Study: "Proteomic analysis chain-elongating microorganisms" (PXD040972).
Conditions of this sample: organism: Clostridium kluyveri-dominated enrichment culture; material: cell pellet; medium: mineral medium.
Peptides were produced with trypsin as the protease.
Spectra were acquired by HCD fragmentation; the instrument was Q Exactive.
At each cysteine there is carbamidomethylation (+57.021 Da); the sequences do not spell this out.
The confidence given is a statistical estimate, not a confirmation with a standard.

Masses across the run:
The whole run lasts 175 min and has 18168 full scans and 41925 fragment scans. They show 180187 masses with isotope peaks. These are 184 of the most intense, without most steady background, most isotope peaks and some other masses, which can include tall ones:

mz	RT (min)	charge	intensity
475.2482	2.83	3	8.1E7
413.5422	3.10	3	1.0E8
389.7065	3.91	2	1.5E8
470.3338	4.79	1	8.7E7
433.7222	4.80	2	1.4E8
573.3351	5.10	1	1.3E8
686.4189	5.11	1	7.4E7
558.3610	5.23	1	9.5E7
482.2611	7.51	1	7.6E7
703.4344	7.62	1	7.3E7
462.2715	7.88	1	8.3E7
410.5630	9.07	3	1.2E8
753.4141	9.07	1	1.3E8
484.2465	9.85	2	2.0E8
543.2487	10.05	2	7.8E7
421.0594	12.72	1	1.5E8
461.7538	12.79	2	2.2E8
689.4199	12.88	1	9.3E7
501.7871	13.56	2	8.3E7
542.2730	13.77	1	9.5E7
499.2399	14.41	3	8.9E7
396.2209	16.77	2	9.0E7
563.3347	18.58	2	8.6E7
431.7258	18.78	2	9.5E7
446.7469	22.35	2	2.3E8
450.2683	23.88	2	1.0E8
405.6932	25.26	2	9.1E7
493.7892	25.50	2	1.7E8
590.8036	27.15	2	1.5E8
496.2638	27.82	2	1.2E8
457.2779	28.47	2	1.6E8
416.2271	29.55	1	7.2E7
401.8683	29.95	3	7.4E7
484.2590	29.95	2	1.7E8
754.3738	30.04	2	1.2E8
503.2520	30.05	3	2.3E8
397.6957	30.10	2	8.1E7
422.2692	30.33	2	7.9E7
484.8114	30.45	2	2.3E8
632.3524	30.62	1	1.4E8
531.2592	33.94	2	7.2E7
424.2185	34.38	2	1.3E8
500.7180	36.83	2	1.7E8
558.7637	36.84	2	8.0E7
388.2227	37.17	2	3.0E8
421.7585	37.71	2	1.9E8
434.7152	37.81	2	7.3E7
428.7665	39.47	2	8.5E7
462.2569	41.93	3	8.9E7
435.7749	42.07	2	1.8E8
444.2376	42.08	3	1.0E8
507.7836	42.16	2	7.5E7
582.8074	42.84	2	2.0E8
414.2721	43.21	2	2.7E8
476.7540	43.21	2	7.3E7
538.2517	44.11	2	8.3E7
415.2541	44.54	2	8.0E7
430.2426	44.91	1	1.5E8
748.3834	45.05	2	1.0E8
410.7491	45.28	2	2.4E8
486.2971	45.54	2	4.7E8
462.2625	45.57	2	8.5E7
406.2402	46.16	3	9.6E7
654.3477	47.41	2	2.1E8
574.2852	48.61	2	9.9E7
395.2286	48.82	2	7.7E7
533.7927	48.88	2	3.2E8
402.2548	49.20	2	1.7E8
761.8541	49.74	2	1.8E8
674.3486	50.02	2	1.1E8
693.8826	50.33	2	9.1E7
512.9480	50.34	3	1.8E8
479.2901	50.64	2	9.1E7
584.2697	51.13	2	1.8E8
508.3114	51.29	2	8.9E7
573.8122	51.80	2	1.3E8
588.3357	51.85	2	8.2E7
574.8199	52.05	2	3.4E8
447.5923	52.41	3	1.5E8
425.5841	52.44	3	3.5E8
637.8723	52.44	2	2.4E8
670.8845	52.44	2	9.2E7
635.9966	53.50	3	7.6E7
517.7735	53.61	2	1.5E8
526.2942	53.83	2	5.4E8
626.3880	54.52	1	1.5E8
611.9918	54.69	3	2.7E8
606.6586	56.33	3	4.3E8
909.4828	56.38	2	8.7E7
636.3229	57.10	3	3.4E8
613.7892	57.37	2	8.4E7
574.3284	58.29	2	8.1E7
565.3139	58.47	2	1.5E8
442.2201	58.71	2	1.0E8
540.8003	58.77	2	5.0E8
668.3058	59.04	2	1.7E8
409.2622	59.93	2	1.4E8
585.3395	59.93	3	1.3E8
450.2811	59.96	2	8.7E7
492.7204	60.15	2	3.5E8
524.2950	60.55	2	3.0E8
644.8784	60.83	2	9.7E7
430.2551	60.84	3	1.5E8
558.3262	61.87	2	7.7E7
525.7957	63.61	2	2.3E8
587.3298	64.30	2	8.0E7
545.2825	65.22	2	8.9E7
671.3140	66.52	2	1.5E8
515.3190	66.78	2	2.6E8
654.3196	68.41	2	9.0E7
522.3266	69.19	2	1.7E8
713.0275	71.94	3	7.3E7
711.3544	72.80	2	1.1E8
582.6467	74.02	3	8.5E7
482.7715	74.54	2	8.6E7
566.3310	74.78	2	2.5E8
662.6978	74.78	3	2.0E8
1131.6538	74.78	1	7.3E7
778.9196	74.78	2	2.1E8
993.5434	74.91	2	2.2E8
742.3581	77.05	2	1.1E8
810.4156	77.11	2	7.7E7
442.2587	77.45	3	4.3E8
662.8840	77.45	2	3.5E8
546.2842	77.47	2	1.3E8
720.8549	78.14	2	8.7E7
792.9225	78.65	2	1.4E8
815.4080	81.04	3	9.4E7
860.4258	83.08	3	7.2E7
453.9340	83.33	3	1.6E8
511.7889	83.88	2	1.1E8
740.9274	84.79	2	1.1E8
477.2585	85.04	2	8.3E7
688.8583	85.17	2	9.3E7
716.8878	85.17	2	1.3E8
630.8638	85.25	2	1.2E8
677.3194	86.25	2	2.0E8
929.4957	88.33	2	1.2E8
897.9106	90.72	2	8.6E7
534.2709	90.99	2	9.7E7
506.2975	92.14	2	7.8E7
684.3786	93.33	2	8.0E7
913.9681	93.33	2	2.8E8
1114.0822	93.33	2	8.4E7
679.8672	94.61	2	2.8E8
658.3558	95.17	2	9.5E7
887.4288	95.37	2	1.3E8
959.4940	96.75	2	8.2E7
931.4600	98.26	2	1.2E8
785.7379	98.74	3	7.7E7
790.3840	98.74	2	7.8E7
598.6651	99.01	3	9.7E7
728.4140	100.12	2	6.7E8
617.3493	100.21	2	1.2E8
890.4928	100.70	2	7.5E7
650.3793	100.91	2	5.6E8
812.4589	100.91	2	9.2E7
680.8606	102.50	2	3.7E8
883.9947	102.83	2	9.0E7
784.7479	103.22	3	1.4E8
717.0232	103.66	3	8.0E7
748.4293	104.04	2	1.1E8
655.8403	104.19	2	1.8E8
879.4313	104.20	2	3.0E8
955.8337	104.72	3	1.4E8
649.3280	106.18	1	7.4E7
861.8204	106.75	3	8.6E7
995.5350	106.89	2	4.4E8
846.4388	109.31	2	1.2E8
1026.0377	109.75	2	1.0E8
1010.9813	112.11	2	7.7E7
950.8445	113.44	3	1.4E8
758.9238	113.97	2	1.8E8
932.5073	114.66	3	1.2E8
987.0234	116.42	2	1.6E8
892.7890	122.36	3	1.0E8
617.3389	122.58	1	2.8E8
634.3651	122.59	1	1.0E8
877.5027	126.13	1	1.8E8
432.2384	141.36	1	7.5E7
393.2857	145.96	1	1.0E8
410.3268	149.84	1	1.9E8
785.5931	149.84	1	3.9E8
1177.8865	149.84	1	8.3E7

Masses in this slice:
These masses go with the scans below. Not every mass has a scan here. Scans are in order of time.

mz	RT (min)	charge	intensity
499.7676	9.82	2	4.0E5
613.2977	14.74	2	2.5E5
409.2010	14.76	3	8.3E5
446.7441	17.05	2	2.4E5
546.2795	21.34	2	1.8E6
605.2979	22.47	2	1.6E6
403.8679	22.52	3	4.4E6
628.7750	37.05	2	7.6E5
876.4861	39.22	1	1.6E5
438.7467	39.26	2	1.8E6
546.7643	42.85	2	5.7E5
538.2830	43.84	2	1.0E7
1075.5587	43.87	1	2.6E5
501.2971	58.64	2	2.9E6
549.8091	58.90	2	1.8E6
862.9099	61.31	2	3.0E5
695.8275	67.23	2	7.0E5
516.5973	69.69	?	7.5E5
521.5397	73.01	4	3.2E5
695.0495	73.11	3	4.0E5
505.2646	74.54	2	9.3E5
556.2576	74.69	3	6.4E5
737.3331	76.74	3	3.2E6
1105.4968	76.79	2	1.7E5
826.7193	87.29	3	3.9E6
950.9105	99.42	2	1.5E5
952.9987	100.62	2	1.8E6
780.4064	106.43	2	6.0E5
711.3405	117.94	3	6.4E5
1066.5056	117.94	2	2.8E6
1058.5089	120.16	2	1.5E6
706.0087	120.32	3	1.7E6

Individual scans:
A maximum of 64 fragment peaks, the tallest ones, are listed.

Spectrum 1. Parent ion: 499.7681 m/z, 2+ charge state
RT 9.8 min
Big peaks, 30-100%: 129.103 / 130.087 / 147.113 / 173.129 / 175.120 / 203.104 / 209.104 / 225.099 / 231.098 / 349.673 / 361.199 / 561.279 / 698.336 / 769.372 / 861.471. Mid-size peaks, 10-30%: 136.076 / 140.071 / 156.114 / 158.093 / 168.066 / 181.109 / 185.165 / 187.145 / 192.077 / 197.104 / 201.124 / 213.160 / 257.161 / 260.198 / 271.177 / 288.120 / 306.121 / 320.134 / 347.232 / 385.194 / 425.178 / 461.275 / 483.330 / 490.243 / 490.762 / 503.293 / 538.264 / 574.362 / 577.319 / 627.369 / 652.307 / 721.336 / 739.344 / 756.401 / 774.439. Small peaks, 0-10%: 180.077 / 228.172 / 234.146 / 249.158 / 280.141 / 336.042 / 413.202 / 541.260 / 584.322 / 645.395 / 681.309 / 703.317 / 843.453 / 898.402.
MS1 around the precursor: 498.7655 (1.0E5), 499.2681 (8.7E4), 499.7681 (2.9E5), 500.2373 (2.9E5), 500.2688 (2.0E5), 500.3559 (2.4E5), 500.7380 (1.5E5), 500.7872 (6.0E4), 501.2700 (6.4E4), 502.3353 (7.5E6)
Proposed peptides: {"HSEAIGGSLK": "99%"}
Explained peaks: 129.103 y1-18, 130.087 y1-17, 147.113 y1, 197.104 a2, 225.099 b2, 260.198 y2, 288.120 int(SEA), 347.232 y3, 425.178 b4, 461.275 y5, 490.762 precursor-18^2+, 538.264 b5, 574.362 y6, 645.395 y7, 652.307 b7, 721.336 b8-18, 739.344 b8, 774.439 y8, 843.453 y9-18, 861.471 y9

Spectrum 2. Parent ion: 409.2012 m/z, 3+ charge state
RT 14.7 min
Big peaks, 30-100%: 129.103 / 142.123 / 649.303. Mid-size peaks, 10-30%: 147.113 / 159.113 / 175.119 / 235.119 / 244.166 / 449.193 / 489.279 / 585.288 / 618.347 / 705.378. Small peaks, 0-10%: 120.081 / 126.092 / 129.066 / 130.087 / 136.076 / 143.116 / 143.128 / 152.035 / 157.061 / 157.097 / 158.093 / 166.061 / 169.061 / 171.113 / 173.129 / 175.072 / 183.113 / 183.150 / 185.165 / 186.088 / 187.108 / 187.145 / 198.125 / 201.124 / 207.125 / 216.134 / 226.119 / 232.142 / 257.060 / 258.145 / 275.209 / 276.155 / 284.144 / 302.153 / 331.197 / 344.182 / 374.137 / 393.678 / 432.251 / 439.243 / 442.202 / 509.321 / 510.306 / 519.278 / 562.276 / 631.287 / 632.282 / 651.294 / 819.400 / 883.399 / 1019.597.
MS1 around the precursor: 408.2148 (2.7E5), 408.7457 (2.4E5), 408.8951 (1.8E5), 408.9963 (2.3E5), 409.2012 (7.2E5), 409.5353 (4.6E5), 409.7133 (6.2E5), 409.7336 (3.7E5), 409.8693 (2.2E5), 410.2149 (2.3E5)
Proposed peptides: {"VGSVPHPM(ox)EEK": "99%"}
Explained peaks: 129.103 a2, 130.087 y1-17, 147.113 y1, 157.097 b2, 216.134 a3, 226.119 b3-18, 258.145 y2-18, 276.155 y2, 393.678 y6^2+, 442.202 y7^2+, 585.288 y5-64, 819.400 y7-64, 883.399 y7

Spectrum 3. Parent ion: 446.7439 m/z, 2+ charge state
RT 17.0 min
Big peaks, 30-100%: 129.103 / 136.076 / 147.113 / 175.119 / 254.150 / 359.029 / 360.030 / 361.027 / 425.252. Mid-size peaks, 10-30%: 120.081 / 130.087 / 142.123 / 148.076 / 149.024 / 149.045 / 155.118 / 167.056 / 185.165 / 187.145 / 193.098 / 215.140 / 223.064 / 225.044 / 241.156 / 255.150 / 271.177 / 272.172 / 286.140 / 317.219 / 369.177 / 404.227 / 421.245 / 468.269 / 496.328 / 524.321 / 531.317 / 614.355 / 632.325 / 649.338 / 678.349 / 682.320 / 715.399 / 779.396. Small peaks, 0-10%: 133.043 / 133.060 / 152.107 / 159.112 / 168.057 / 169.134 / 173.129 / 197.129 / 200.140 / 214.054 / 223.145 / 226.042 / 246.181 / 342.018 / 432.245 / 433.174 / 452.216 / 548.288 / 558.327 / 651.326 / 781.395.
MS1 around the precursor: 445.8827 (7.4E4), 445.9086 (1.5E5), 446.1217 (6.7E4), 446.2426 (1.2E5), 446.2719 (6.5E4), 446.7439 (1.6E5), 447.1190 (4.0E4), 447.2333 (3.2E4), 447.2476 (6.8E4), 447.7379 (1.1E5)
Proposed peptides: {"ITM(ox)VDAVK": "90%"}
Explained peaks: 129.103 y1-18, 130.087 y1-17, 147.113 y1, 187.145 a2, 197.129 b2-18, 215.140 b2, 246.181 y2, 317.219 y3, 432.245 y4, 531.317 y5, 614.355 y6-64, 678.349 y6, 715.399 y7-64, 779.396 y7

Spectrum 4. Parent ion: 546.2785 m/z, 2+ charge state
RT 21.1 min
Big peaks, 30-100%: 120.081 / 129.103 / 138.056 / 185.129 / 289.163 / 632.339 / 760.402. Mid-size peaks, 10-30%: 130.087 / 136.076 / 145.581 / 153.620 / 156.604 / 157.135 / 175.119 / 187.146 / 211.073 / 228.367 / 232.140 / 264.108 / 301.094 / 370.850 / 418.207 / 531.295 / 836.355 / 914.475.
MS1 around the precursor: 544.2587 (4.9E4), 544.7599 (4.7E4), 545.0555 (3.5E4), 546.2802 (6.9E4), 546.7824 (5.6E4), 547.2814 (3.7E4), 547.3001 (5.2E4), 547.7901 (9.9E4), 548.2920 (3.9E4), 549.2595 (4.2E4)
Proposed peptides: {"IAM(ox)QTLEGGR": "99%"}
Explained peaks: 157.135 a2, 175.119 y1, 185.129 b2, 232.140 y2, 289.163 y3, 418.207 y4, 531.295 y5, 632.339 y6, 760.402 y7, 914.475 y9-64

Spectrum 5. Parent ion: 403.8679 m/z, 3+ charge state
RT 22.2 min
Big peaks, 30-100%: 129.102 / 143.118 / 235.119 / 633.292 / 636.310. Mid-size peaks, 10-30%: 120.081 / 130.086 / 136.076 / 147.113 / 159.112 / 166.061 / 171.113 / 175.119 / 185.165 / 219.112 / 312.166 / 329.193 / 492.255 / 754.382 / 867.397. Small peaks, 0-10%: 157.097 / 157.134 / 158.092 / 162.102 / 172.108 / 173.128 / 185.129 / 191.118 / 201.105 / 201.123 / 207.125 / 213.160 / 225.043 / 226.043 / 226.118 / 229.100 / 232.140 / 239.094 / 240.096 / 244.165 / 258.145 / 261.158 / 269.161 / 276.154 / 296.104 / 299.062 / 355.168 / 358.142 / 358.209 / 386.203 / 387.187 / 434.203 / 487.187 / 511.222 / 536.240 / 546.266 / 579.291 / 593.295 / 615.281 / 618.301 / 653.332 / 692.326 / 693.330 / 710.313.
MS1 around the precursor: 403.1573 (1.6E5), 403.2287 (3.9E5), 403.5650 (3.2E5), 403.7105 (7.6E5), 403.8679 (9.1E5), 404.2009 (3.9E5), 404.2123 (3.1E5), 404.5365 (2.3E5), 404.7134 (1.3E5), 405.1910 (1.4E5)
Against scan 2, this peptide measures about 16.00 Da lighter. Recurring here: that scan's b2, y1 and y2. Moved by the same mass, divided by the ion's charge: scan 2's y7 to 867.397, y7^2+ to 434.203.
Proposed peptides: {"VGSVPHPMEEK": "99%"}
Explained peaks: 129.102 a2, 130.086 y1-17, 147.113 y1, 157.097 b2, 226.118 b3-18, 258.145 y2-18, 276.154 y2, 358.142 int(PME), 387.187 y3-18, 434.203 y7^2+, 487.187 int(PMEE), 536.240 y4, 615.281 y5-18, 633.292 y5, 867.397 y7

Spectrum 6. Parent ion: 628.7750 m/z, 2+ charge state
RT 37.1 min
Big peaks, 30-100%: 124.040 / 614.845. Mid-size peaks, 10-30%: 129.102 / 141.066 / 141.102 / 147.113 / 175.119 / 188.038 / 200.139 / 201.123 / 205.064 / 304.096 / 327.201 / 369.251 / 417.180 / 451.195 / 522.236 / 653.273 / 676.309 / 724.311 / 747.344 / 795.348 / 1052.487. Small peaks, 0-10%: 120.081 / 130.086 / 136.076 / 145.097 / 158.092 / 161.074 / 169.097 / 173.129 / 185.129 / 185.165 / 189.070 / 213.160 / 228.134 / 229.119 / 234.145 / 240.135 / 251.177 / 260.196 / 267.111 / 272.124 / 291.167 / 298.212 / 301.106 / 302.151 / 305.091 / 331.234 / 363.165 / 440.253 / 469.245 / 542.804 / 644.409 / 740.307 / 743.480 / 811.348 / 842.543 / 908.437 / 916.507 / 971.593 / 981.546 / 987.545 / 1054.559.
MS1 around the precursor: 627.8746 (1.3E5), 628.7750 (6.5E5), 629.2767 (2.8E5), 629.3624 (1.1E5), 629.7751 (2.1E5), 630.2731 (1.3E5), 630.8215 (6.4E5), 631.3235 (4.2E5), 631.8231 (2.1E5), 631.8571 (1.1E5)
Proposed peptides: {"GM(ox)GSLAAMACGSK": "99%"}
Explained peaks: 129.102 y1-18, 130.086 y1-17, 141.066 b2-64, 147.113 y1, 205.064 b2, 234.145 y2, 291.167 y3, 305.091 int(CGS), 451.195 y4, 522.236 y5, 653.273 y6, 724.311 y7, 795.348 y8, 908.437 y9, 1052.487 y11

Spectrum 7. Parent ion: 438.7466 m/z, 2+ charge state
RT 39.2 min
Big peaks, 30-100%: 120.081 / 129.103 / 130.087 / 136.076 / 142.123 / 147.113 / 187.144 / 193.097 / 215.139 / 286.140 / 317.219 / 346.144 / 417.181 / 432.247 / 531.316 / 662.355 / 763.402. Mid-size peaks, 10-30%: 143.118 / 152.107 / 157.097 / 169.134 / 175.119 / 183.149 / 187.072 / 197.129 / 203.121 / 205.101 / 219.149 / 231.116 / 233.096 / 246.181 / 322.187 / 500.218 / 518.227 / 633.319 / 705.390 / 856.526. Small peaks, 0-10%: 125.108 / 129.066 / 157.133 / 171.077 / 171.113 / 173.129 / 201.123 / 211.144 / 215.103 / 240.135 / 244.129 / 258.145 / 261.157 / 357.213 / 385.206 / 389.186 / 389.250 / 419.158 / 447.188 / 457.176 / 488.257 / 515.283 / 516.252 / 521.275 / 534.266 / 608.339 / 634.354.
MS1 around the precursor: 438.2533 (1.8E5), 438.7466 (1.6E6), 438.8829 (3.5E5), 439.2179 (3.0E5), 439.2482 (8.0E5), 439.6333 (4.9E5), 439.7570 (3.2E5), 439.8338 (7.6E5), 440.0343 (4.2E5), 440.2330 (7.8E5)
Against scan 3, this peptide measures about 15.99 Da lighter. Shared peaks include that scan's b2, y1, y2, y3, y4 and y5. Shifted by that mass: that scan's y6 to 662.355, y7 to 763.402.
Proposed peptides: {"ITMVDAVK": "99%"}
Explained peaks: 129.103 y1-18, 130.087 y1-17, 147.113 y1, 187.144 a2, 197.129 b2-18, 215.139 b2, 246.181 y2, 286.140 int(VDA), 317.219 y3, 346.144 int(MVD), 385.206 int(VDAV), 417.181 int(MVDA), 432.247 y4, 447.188 int(TMVD), 531.316 y5, 662.355 y6, 763.402 y7

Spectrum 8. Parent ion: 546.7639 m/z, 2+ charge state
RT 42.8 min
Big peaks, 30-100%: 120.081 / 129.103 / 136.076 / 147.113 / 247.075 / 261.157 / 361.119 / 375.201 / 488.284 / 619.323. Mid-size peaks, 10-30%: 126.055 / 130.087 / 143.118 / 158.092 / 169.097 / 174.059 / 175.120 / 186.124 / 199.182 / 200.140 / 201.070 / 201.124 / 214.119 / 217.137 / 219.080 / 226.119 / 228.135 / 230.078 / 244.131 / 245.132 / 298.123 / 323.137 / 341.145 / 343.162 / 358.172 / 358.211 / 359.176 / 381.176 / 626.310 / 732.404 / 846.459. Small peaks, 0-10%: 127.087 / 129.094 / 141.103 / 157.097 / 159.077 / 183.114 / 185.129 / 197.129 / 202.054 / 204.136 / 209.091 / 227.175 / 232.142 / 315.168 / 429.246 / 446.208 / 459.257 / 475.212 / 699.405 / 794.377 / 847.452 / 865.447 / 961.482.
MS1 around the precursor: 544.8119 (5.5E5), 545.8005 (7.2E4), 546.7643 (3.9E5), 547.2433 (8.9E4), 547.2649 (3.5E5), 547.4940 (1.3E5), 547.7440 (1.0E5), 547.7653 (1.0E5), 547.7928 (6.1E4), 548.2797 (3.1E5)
Proposed peptides: {"MDNLMLNNK": "99%"}
Explained peaks: 129.103 y1-18, 130.087 y1-17, 147.113 y1, 219.080 a2, 244.131 y2-17, 247.075 b2, 261.157 y2, 343.162 int(DNL), 358.172 y3-17, 359.176 int(NLM), 361.119 b3, 375.201 y3, 488.284 y4, 619.323 y5, 732.404 y6, 846.459 y7, 961.482 y8

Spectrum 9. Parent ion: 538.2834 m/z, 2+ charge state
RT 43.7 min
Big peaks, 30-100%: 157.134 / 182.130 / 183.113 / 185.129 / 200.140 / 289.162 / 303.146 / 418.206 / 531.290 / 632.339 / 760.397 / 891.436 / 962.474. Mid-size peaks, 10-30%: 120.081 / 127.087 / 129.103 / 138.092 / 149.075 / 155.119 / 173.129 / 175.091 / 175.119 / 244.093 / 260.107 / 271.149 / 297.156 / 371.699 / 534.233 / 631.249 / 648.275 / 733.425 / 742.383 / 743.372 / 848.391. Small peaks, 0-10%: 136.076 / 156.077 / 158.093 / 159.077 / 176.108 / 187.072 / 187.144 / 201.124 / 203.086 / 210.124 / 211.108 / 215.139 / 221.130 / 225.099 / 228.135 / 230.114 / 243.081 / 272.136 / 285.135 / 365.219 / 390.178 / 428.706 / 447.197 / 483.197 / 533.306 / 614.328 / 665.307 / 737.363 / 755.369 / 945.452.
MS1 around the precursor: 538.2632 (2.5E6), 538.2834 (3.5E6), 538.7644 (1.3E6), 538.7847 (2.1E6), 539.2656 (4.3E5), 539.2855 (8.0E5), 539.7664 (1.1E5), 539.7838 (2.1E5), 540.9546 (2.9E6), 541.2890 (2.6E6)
Compared with scan 4, the neutral mass is about 15.99 Da lighter. The peaks in common include that scan's b2, y1, y3, y4, y5, y6 and y7.
Proposed peptides: {"IAMQTLEGGR": "99%"}
Explained peaks: 157.134 a2, 158.093 y1-17, 159.077 int(EG-28), 175.091 int(AM-28), 175.119 y1, 185.129 b2, 187.072 int(EG), 187.144 int(TL-28), 203.086 int(AM), 215.139 int(TL), 230.114 int(QT), 244.093 int(EGG), 260.107 int(MQ), 272.136 y3-17, 289.162 y3, 371.699 y7-18^2+, 418.206 y4, 531.290 y5, 614.328 y6-18, 632.339 y6, 742.383 y7-18, 743.372 y7-17, 760.397 y7, 891.436 y8, 945.452 y9-17, 962.474 y9

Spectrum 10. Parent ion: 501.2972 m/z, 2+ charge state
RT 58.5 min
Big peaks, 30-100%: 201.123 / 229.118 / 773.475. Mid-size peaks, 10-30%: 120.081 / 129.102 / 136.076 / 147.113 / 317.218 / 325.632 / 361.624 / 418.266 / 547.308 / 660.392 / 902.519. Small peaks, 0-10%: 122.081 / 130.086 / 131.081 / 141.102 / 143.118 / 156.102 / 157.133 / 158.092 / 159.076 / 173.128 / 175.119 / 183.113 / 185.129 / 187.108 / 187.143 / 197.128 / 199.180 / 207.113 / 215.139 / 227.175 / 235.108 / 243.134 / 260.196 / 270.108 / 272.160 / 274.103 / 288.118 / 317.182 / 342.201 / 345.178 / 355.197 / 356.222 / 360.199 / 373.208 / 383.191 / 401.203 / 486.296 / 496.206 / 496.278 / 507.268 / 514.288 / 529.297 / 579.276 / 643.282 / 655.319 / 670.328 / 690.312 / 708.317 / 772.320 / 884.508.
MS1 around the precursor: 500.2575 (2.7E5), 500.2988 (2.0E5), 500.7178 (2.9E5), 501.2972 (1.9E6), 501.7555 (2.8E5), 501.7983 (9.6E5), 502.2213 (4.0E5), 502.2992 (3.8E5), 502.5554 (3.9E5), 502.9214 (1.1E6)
Proposed peptides: {"VELLETGIK": "99%"}
Explained peaks: 129.102 y1-18, 130.086 y1-17, 131.081 int(TG-28), 147.113 y1, 159.076 int(TG), 199.180 int(LL-28), 201.123 a2, 215.139 int(EL-28), 227.175 int(LL), 229.118 b2, 243.134 int(EL), 260.196 y2, 270.108 int(ETG-18), 272.160 int(TGI), 288.118 int(ETG), 317.218 y3, 342.201 b3, 401.203 int(LETG), 418.266 y4, 529.297 y5-18, 547.308 y5, 660.392 y6, 773.475 y7, 884.508 y8-18, 902.519 y8

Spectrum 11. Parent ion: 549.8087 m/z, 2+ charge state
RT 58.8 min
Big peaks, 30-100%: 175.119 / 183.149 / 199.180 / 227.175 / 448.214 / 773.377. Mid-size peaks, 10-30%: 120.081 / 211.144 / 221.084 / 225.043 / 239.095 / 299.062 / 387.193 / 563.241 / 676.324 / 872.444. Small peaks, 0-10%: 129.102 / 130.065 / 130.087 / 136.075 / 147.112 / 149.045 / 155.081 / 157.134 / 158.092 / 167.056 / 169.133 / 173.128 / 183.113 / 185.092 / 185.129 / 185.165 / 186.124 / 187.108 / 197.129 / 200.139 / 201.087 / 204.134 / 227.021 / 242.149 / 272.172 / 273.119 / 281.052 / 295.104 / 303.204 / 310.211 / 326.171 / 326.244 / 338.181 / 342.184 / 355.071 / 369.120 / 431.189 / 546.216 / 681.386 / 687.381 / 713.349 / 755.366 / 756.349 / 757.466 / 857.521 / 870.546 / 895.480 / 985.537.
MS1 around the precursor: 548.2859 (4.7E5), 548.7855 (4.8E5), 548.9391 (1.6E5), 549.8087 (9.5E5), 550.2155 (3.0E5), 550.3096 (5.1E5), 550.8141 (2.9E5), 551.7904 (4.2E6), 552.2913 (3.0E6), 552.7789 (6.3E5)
Proposed peptides: {"ILVPLDGTDR": "95%"}
Explained peaks: 158.092 y1-17, 169.133 int(VP-28), 175.119 y1, 183.149 int(PL-28), 197.129 int(VP), 199.180 a2, 211.144 int(PL), 227.175 b2, 273.119 y2-17, 310.211 int(LVP), 326.171 int(PLD), 326.244 b3, 387.193 y7^2+, 431.189 y4-17, 448.214 y4, 546.216 y5-17, 563.241 y5, 676.324 y6, 755.366 y7-18, 756.349 y7-17, 773.377 y7, 872.444 y8, 985.537 y9

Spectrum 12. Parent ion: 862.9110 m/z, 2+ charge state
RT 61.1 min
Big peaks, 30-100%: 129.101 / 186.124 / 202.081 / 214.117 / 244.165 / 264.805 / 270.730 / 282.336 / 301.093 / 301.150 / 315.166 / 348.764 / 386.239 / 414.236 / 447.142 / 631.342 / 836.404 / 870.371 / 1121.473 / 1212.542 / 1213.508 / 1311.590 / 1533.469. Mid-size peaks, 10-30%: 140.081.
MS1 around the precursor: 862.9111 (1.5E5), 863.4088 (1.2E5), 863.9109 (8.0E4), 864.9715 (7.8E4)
Proposed peptides: {"LSNVVIDNSCESYPK": "90%"}
Explained peaks: 129.101 y1-18, 244.165 y2, 301.150 int(SNV), 315.166 b3, 386.239 a4, 414.236 b4, 870.371 y7, 1212.542 y10, 1311.590 y11

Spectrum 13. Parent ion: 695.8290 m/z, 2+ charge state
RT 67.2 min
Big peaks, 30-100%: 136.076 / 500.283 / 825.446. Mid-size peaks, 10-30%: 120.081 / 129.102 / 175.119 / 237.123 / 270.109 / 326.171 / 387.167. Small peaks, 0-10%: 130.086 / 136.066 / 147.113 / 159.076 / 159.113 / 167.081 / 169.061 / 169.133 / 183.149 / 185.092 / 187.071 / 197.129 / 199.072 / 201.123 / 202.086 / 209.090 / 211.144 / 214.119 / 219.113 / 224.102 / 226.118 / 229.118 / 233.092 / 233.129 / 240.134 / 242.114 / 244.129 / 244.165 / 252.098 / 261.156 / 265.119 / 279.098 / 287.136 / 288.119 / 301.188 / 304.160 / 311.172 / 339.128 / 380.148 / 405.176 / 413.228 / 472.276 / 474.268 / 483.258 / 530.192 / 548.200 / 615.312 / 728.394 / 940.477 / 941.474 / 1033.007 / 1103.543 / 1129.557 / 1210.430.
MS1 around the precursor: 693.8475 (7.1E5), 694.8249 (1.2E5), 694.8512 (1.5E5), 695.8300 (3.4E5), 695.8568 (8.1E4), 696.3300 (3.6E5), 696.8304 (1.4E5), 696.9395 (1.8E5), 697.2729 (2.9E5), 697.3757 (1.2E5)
Proposed peptides: {"EGTYDPLDPVER": "99%"}
Explained peaks: 136.076 Imm-Y, 159.076 a2, 169.061 b2-18, 169.133 int(PV-28), 175.119 y1, 183.149 int(PL-28), 187.071 b2, 197.129 int(PV), 201.123 int(LD-28), 211.144 int(PL), 229.118 int(LD), 237.123 int(TY-28), 265.119 int(TY), 270.109 b3-18, 279.098 int(YD), 287.136 y2-17, 288.119 b3, 304.160 y2, 326.171 int(DPL), 380.148 int(TYD), 413.228 y7^2+, 483.258 y4-17, 500.283 y4, 548.200 b5-18, 615.312 y5, 728.394 y6, 825.446 y7, 940.477 y8, 941.474 y8 isotope, 1103.543 y9

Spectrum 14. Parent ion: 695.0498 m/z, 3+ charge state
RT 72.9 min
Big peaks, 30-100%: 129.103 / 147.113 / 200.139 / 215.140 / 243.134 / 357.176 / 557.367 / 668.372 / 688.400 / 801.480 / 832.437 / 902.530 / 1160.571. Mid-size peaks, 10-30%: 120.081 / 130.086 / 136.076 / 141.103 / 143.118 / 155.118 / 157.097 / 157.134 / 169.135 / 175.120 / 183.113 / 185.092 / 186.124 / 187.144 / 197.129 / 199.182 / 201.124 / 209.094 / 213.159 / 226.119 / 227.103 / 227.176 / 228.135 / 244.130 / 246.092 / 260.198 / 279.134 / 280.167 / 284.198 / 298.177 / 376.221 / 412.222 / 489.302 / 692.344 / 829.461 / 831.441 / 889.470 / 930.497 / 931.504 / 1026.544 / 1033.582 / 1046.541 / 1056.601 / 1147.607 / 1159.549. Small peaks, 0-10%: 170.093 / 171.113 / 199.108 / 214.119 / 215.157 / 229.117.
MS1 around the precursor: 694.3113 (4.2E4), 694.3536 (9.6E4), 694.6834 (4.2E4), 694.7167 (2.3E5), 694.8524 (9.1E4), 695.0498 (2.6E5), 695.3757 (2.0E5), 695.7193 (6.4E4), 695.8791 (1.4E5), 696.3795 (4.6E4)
Proposed peptides: {"KDYGLNVVHGQNTVPSIIK at M+1": "90%"}
Explained peaks: 129.103 y1-18, 130.086 y1-17, 136.076 Imm-Y, 147.113 y1, 187.144 y3^2+, 226.119 b2-18, 227.103 b2-17, 244.130 b2, 260.198 y2, 557.367 y5, 829.461 y16-18^2+, 889.470 b8, 1026.544 b9, 1056.601 y10

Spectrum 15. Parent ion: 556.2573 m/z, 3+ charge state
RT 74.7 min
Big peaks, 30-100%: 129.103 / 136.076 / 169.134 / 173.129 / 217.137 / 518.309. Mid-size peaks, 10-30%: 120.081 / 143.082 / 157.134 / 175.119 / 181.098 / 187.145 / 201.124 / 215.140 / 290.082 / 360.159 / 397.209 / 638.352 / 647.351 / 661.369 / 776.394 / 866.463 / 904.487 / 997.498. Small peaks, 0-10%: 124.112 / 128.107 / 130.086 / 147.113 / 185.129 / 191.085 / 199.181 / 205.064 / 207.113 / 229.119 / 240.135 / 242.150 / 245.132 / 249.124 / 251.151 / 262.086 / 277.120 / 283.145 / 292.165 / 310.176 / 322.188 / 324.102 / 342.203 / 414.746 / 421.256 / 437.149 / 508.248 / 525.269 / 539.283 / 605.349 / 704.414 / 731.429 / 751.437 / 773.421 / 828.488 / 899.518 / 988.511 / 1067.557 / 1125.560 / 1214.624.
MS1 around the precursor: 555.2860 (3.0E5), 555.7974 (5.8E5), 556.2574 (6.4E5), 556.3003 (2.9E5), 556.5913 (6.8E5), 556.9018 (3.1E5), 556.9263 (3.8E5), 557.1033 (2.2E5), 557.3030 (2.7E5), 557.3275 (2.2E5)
Proposed peptides: {"YCEFYKEEPFVR": "99%"}
Explained peaks: 120.081 Imm-F, 136.076 Imm-Y, 175.119 y1, 324.102 b2, 421.256 y3, 437.149 int(CEF), 518.309 y4, 647.351 y5, 776.394 y6, 904.487 y7, 1067.557 y8, 1214.624 y9

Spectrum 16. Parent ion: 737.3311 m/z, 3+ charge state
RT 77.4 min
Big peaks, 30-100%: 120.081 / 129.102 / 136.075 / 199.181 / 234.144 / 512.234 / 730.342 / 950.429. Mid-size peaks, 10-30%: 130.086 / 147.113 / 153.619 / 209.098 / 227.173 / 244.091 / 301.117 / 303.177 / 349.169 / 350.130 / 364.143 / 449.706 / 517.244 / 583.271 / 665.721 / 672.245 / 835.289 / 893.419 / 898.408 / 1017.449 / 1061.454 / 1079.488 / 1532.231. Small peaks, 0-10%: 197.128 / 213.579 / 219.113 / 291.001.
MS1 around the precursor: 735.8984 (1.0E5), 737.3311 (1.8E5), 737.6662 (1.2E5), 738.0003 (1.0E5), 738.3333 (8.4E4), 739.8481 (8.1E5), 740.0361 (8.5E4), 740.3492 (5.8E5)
Proposed peptides: {"IIGDHTNM(ox)YAQGYFAYDSK": "99%"}
Explained peaks: 120.081 Imm-F, 129.102 y1-18, 130.086 y1-17, 136.075 Imm-Y, 147.113 y1, 199.181 a2, 219.113 int(FA), 227.173 b2, 234.144 y2, 349.169 y3, 449.706 b8^2+, 512.234 y4, 583.271 y5, 730.342 y6, 893.419 y7, 898.408 b8, 950.429 y8, 1061.454 b9

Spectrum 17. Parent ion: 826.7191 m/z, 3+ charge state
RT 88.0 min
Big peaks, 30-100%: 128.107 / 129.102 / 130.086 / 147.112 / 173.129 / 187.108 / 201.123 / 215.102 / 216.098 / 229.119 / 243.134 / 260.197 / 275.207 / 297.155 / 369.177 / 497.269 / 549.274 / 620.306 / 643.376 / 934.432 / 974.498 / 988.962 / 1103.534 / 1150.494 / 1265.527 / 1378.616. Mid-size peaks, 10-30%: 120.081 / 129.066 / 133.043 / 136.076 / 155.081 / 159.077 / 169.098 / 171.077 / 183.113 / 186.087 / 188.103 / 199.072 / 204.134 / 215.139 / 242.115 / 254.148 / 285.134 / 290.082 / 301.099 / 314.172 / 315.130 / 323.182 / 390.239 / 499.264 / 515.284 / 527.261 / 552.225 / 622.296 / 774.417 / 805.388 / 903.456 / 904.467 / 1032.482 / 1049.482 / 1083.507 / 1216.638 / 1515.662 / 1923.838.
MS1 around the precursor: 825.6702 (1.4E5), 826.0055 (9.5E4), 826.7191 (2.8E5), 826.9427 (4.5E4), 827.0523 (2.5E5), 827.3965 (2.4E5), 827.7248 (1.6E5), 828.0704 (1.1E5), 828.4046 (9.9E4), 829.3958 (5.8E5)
Proposed peptides: {"VTNTSALEFHIDTDEANACEIK": "99%"}
Explained peaks: 120.081 Imm-F, 129.102 y1-18, 130.086 y1-17, 133.043 Imm-C(cam), 147.112 y1, 173.129 a2, 183.113 b2-18, 201.123 b2, 260.197 y2, 297.155 b3-18, 314.172 int(ALE), 315.130 int(EAN), 527.261 int(LEFH), 549.274 y4, 620.306 y5, 805.388 y7, 934.432 y8, 1083.507 b10-17, 1150.494 y10, 1265.527 y11, 1378.616 y12, 1515.662 y13

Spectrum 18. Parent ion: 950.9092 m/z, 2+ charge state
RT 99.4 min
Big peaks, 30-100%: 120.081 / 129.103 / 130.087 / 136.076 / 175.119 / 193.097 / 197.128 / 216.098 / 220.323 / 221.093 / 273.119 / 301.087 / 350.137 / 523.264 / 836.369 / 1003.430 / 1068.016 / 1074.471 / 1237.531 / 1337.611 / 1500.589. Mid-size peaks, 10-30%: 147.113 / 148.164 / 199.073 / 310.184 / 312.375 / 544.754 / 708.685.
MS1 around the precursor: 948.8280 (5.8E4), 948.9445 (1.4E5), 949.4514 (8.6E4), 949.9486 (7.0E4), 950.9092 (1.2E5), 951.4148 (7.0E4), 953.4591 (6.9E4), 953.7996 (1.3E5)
Proposed peptides: {"SQGYEVYAMSFDYGQR": "90%"}
Explained peaks: 120.081 Imm-F, 136.076 Imm-Y, 175.119 y1, 193.097 int(GY-28), 199.073 b2-17, 216.098 b2, 221.093 int(GY), 273.119 b3, 350.137 int(GYE), 523.264 y4, 1003.430 y8, 1074.471 y9, 1237.531 y10

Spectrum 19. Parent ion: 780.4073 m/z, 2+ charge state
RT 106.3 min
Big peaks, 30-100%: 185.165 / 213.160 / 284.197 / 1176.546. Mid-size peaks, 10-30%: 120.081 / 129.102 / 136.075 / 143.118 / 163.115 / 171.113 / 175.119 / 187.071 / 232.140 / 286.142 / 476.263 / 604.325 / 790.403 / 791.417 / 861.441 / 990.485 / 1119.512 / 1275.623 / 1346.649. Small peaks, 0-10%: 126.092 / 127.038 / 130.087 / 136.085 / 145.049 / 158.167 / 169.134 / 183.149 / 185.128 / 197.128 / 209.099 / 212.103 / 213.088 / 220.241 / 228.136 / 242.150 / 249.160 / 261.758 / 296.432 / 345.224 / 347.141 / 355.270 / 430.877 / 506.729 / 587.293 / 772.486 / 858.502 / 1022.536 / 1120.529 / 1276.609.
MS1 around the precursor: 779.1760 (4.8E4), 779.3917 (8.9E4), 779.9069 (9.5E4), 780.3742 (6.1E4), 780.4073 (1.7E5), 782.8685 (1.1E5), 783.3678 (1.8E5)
Proposed peptides: {"VLAVGEEAWQMIGR at M+1": "99%"}
Explained peaks: 143.118 int(AV-28), 171.113 int(AV), 175.119 y1, 185.128 int(LA), 185.165 a2, 187.071 int(GE), 213.160 b2, 228.136 int(AVG), 232.140 y2, 284.197 b3, 286.142 int(VGE), 345.224 y3, 476.263 y4, 587.293 y5-17, 604.325 y5, 790.403 y6, 861.441 y7, 990.485 y8, 1176.546 y10, 1275.623 y11, 1346.649 y12

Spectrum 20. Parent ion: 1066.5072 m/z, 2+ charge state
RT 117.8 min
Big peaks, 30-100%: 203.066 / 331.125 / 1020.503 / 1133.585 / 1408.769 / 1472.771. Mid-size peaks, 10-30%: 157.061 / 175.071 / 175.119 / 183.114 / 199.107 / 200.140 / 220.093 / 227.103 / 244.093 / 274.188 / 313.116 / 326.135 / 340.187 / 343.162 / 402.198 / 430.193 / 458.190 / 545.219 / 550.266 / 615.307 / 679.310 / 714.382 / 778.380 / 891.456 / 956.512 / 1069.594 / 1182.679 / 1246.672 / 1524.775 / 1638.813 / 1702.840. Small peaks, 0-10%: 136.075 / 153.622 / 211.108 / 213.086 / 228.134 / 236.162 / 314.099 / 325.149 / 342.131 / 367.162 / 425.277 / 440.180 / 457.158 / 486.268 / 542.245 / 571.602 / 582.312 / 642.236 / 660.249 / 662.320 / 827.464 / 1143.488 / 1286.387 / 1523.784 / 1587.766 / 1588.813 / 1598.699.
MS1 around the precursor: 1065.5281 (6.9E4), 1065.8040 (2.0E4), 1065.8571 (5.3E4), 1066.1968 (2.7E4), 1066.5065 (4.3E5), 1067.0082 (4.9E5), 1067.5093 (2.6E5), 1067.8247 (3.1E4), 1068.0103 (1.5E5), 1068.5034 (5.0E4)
Proposed peptides: {"SDQVDDPELIELVEM(ox)EVR": "99%"}
Explained peaks: 175.071 a2, 175.119 y1, 199.107 int(PE-28), 200.140 int(QV-28), 203.066 b2, 213.086 int(DP), 227.103 int(PE), 228.134 int(QV), 244.093 int(DQ), 274.188 y2, 313.116 b3-18, 314.099 b3-17, 331.125 b3, 340.187 int(PEL), 342.131 int(DPE), 343.162 int(DQV), 402.198 a4, 430.193 b4, 457.158 int(DDPE), 458.190 int(DQVD), 486.268 y4-64, 545.219 b5, 550.266 y4, 582.312 int(PELIE), 615.307 y5-64, 642.236 b6-18, 660.249 b6, 679.310 y5, 714.382 y6-64, 778.380 y6, 827.464 y7-64, 891.456 y7, 956.512 y8-64, 1020.503 y8, 1069.594 y9-64, 1133.585 y9, 1182.679 y10-64, 1246.672 y10, 1408.769 y12-64, 1472.771 y12, 1638.813 y14-64, 1702.840 y14

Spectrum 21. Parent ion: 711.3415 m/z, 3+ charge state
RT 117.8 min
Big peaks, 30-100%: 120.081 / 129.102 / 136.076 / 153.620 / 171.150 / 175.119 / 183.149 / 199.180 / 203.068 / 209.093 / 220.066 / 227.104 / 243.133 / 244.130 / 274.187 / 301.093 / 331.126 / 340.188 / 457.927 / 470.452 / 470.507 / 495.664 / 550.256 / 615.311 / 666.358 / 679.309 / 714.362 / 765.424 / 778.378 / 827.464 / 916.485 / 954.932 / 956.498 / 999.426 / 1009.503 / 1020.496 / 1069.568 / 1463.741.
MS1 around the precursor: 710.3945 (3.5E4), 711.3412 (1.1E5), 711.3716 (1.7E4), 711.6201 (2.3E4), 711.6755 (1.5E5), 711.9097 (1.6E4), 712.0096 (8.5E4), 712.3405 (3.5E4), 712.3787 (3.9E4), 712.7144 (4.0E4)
Same neutral mass as scan 20, in a different charge state and at about the same time. Shared peaks include scan 20's b2, b3, y1, y2, y4, y5, y6 and y8.
Proposed peptides: {"SDQVDDPELIELVEM(ox)EVR": "99%"}
Explained peaks: 175.119 y1, 203.068 b2, 274.187 y2, 331.126 b3, 340.188 int(PEL), 550.256 y4, 615.311 y5-64, 679.309 y5, 778.378 y6, 827.464 y7-64, 999.426 b9, 1020.496 y8

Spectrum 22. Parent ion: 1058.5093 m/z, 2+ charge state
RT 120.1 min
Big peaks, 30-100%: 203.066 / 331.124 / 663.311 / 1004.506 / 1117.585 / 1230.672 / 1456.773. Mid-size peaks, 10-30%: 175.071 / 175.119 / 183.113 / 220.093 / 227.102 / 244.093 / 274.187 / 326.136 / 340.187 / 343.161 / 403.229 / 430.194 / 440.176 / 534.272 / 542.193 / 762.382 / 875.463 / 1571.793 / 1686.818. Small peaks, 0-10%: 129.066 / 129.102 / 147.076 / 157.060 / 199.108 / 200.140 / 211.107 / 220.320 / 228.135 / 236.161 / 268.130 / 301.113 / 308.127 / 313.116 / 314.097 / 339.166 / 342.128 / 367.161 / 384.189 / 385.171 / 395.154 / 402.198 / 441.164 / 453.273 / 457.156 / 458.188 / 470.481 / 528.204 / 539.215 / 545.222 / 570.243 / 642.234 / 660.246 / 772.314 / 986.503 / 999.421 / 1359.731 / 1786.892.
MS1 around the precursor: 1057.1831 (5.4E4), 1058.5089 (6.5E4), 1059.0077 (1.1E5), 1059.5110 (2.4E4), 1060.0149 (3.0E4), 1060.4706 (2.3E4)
Against scan 20, the neutral mass is about 16.00 Da lighter. Shared peaks include that scan's b2, b3, b4, b5, b6, y1 and y2. Shifted by that mass: scan 20's y4 to 534.272, y5 to 663.311, y6 to 762.382, y7 to 875.463, y8 to 1004.506.
Proposed peptides: {"SDQVDDPELIELVEMEVR": "99%"}
Explained peaks: 175.071 a2, 175.119 y1, 199.108 int(PE-28), 200.140 int(QV-28), 203.066 b2, 227.102 int(PE), 228.135 int(QV), 244.093 int(DQ), 274.187 y2, 313.116 b3-18, 314.097 b3-17, 331.124 b3, 340.187 int(PEL), 342.128 int(DPE), 343.161 int(DQV), 402.198 a4, 403.229 y3, 430.194 b4, 453.273 int(PELI), 457.156 int(DDPE), 458.188 int(DQVD), 534.272 y4, 545.222 b5, 642.234 b6-18, 660.246 b6, 663.311 y5, 762.382 y6, 875.463 y7, 986.503 y8-18, 999.421 b9, 1004.506 y8, 1117.585 y9, 1230.672 y10, 1456.773 y12, 1571.793 y13, 1686.818 y14

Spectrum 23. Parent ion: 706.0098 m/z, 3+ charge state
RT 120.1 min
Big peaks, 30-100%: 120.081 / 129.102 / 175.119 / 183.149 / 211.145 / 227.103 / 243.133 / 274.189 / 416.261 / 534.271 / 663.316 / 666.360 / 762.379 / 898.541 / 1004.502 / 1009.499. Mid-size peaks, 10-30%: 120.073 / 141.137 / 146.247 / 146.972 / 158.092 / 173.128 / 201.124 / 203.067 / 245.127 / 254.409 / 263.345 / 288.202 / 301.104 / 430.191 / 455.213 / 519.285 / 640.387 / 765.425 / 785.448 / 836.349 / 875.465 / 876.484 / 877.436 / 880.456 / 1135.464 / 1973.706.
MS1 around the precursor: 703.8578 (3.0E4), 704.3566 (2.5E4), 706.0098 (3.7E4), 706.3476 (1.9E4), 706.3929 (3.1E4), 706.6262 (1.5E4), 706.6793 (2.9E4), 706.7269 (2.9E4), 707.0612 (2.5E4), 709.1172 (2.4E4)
Same neutral mass as scan 22, in a different charge state and at about the same time. Recurring here: that scan's b4, y1, y2, y4, y5, y6, y7 and y8.
Proposed peptides: {"SDQVDDPELIELVEMEVR": "99%"}
Explained peaks: 158.092 y1-17, 175.119 y1, 203.067 b2, 274.189 y2, 430.191 b4, 455.213 int(DPEL), 534.271 y4, 663.316 y5, 762.379 y6, 875.465 y7, 1004.502 y8

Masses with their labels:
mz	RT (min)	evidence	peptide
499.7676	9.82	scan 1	HSEAIGGSLK
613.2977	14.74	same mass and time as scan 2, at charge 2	VGSVPHPM(ox)EEK
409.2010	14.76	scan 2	VGSVPHPM(ox)EEK
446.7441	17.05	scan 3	ITM(ox)VDAVK
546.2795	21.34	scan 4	IAM(ox)QTLEGGR
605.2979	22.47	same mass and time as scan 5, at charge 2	VGSVPHPMEEK
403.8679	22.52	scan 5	VGSVPHPMEEK
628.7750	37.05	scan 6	GM(ox)GSLAAMACGSK
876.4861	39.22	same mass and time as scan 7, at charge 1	ITMVDAVK
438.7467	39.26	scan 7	ITMVDAVK
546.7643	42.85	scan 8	MDNLMLNNK
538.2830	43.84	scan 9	IAMQTLEGGR
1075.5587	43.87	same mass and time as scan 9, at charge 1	IAMQTLEGGR
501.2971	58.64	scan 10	VELLETGIK
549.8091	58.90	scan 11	ILVPLDGTDR
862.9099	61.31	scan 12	LSNVVIDNSCESYPK
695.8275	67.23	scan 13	EGTYDPLDPVER
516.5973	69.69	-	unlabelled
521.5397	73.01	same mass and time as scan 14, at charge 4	KDYGLNVVHGQNTVPSIIK at M+1
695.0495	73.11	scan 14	KDYGLNVVHGQNTVPSIIK at M+1
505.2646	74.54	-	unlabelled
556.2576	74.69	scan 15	YCEFYKEEPFVR
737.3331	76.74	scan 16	IIGDHTNM(ox)YAQGYFAYDSK
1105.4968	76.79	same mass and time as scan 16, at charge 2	IIGDHTNM(ox)YAQGYFAYDSK
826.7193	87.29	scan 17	VTNTSALEFHIDTDEANACEIK
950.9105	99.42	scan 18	SQGYEVYAMSFDYGQR
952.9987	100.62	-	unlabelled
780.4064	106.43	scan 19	VLAVGEEAWQMIGR at M+1
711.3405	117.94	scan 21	SDQVDDPELIELVEM(ox)EVR
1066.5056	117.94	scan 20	SDQVDDPELIELVEM(ox)EVR
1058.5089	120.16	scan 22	SDQVDDPELIELVEMEVR
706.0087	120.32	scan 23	SDQVDDPELIELVEMEVR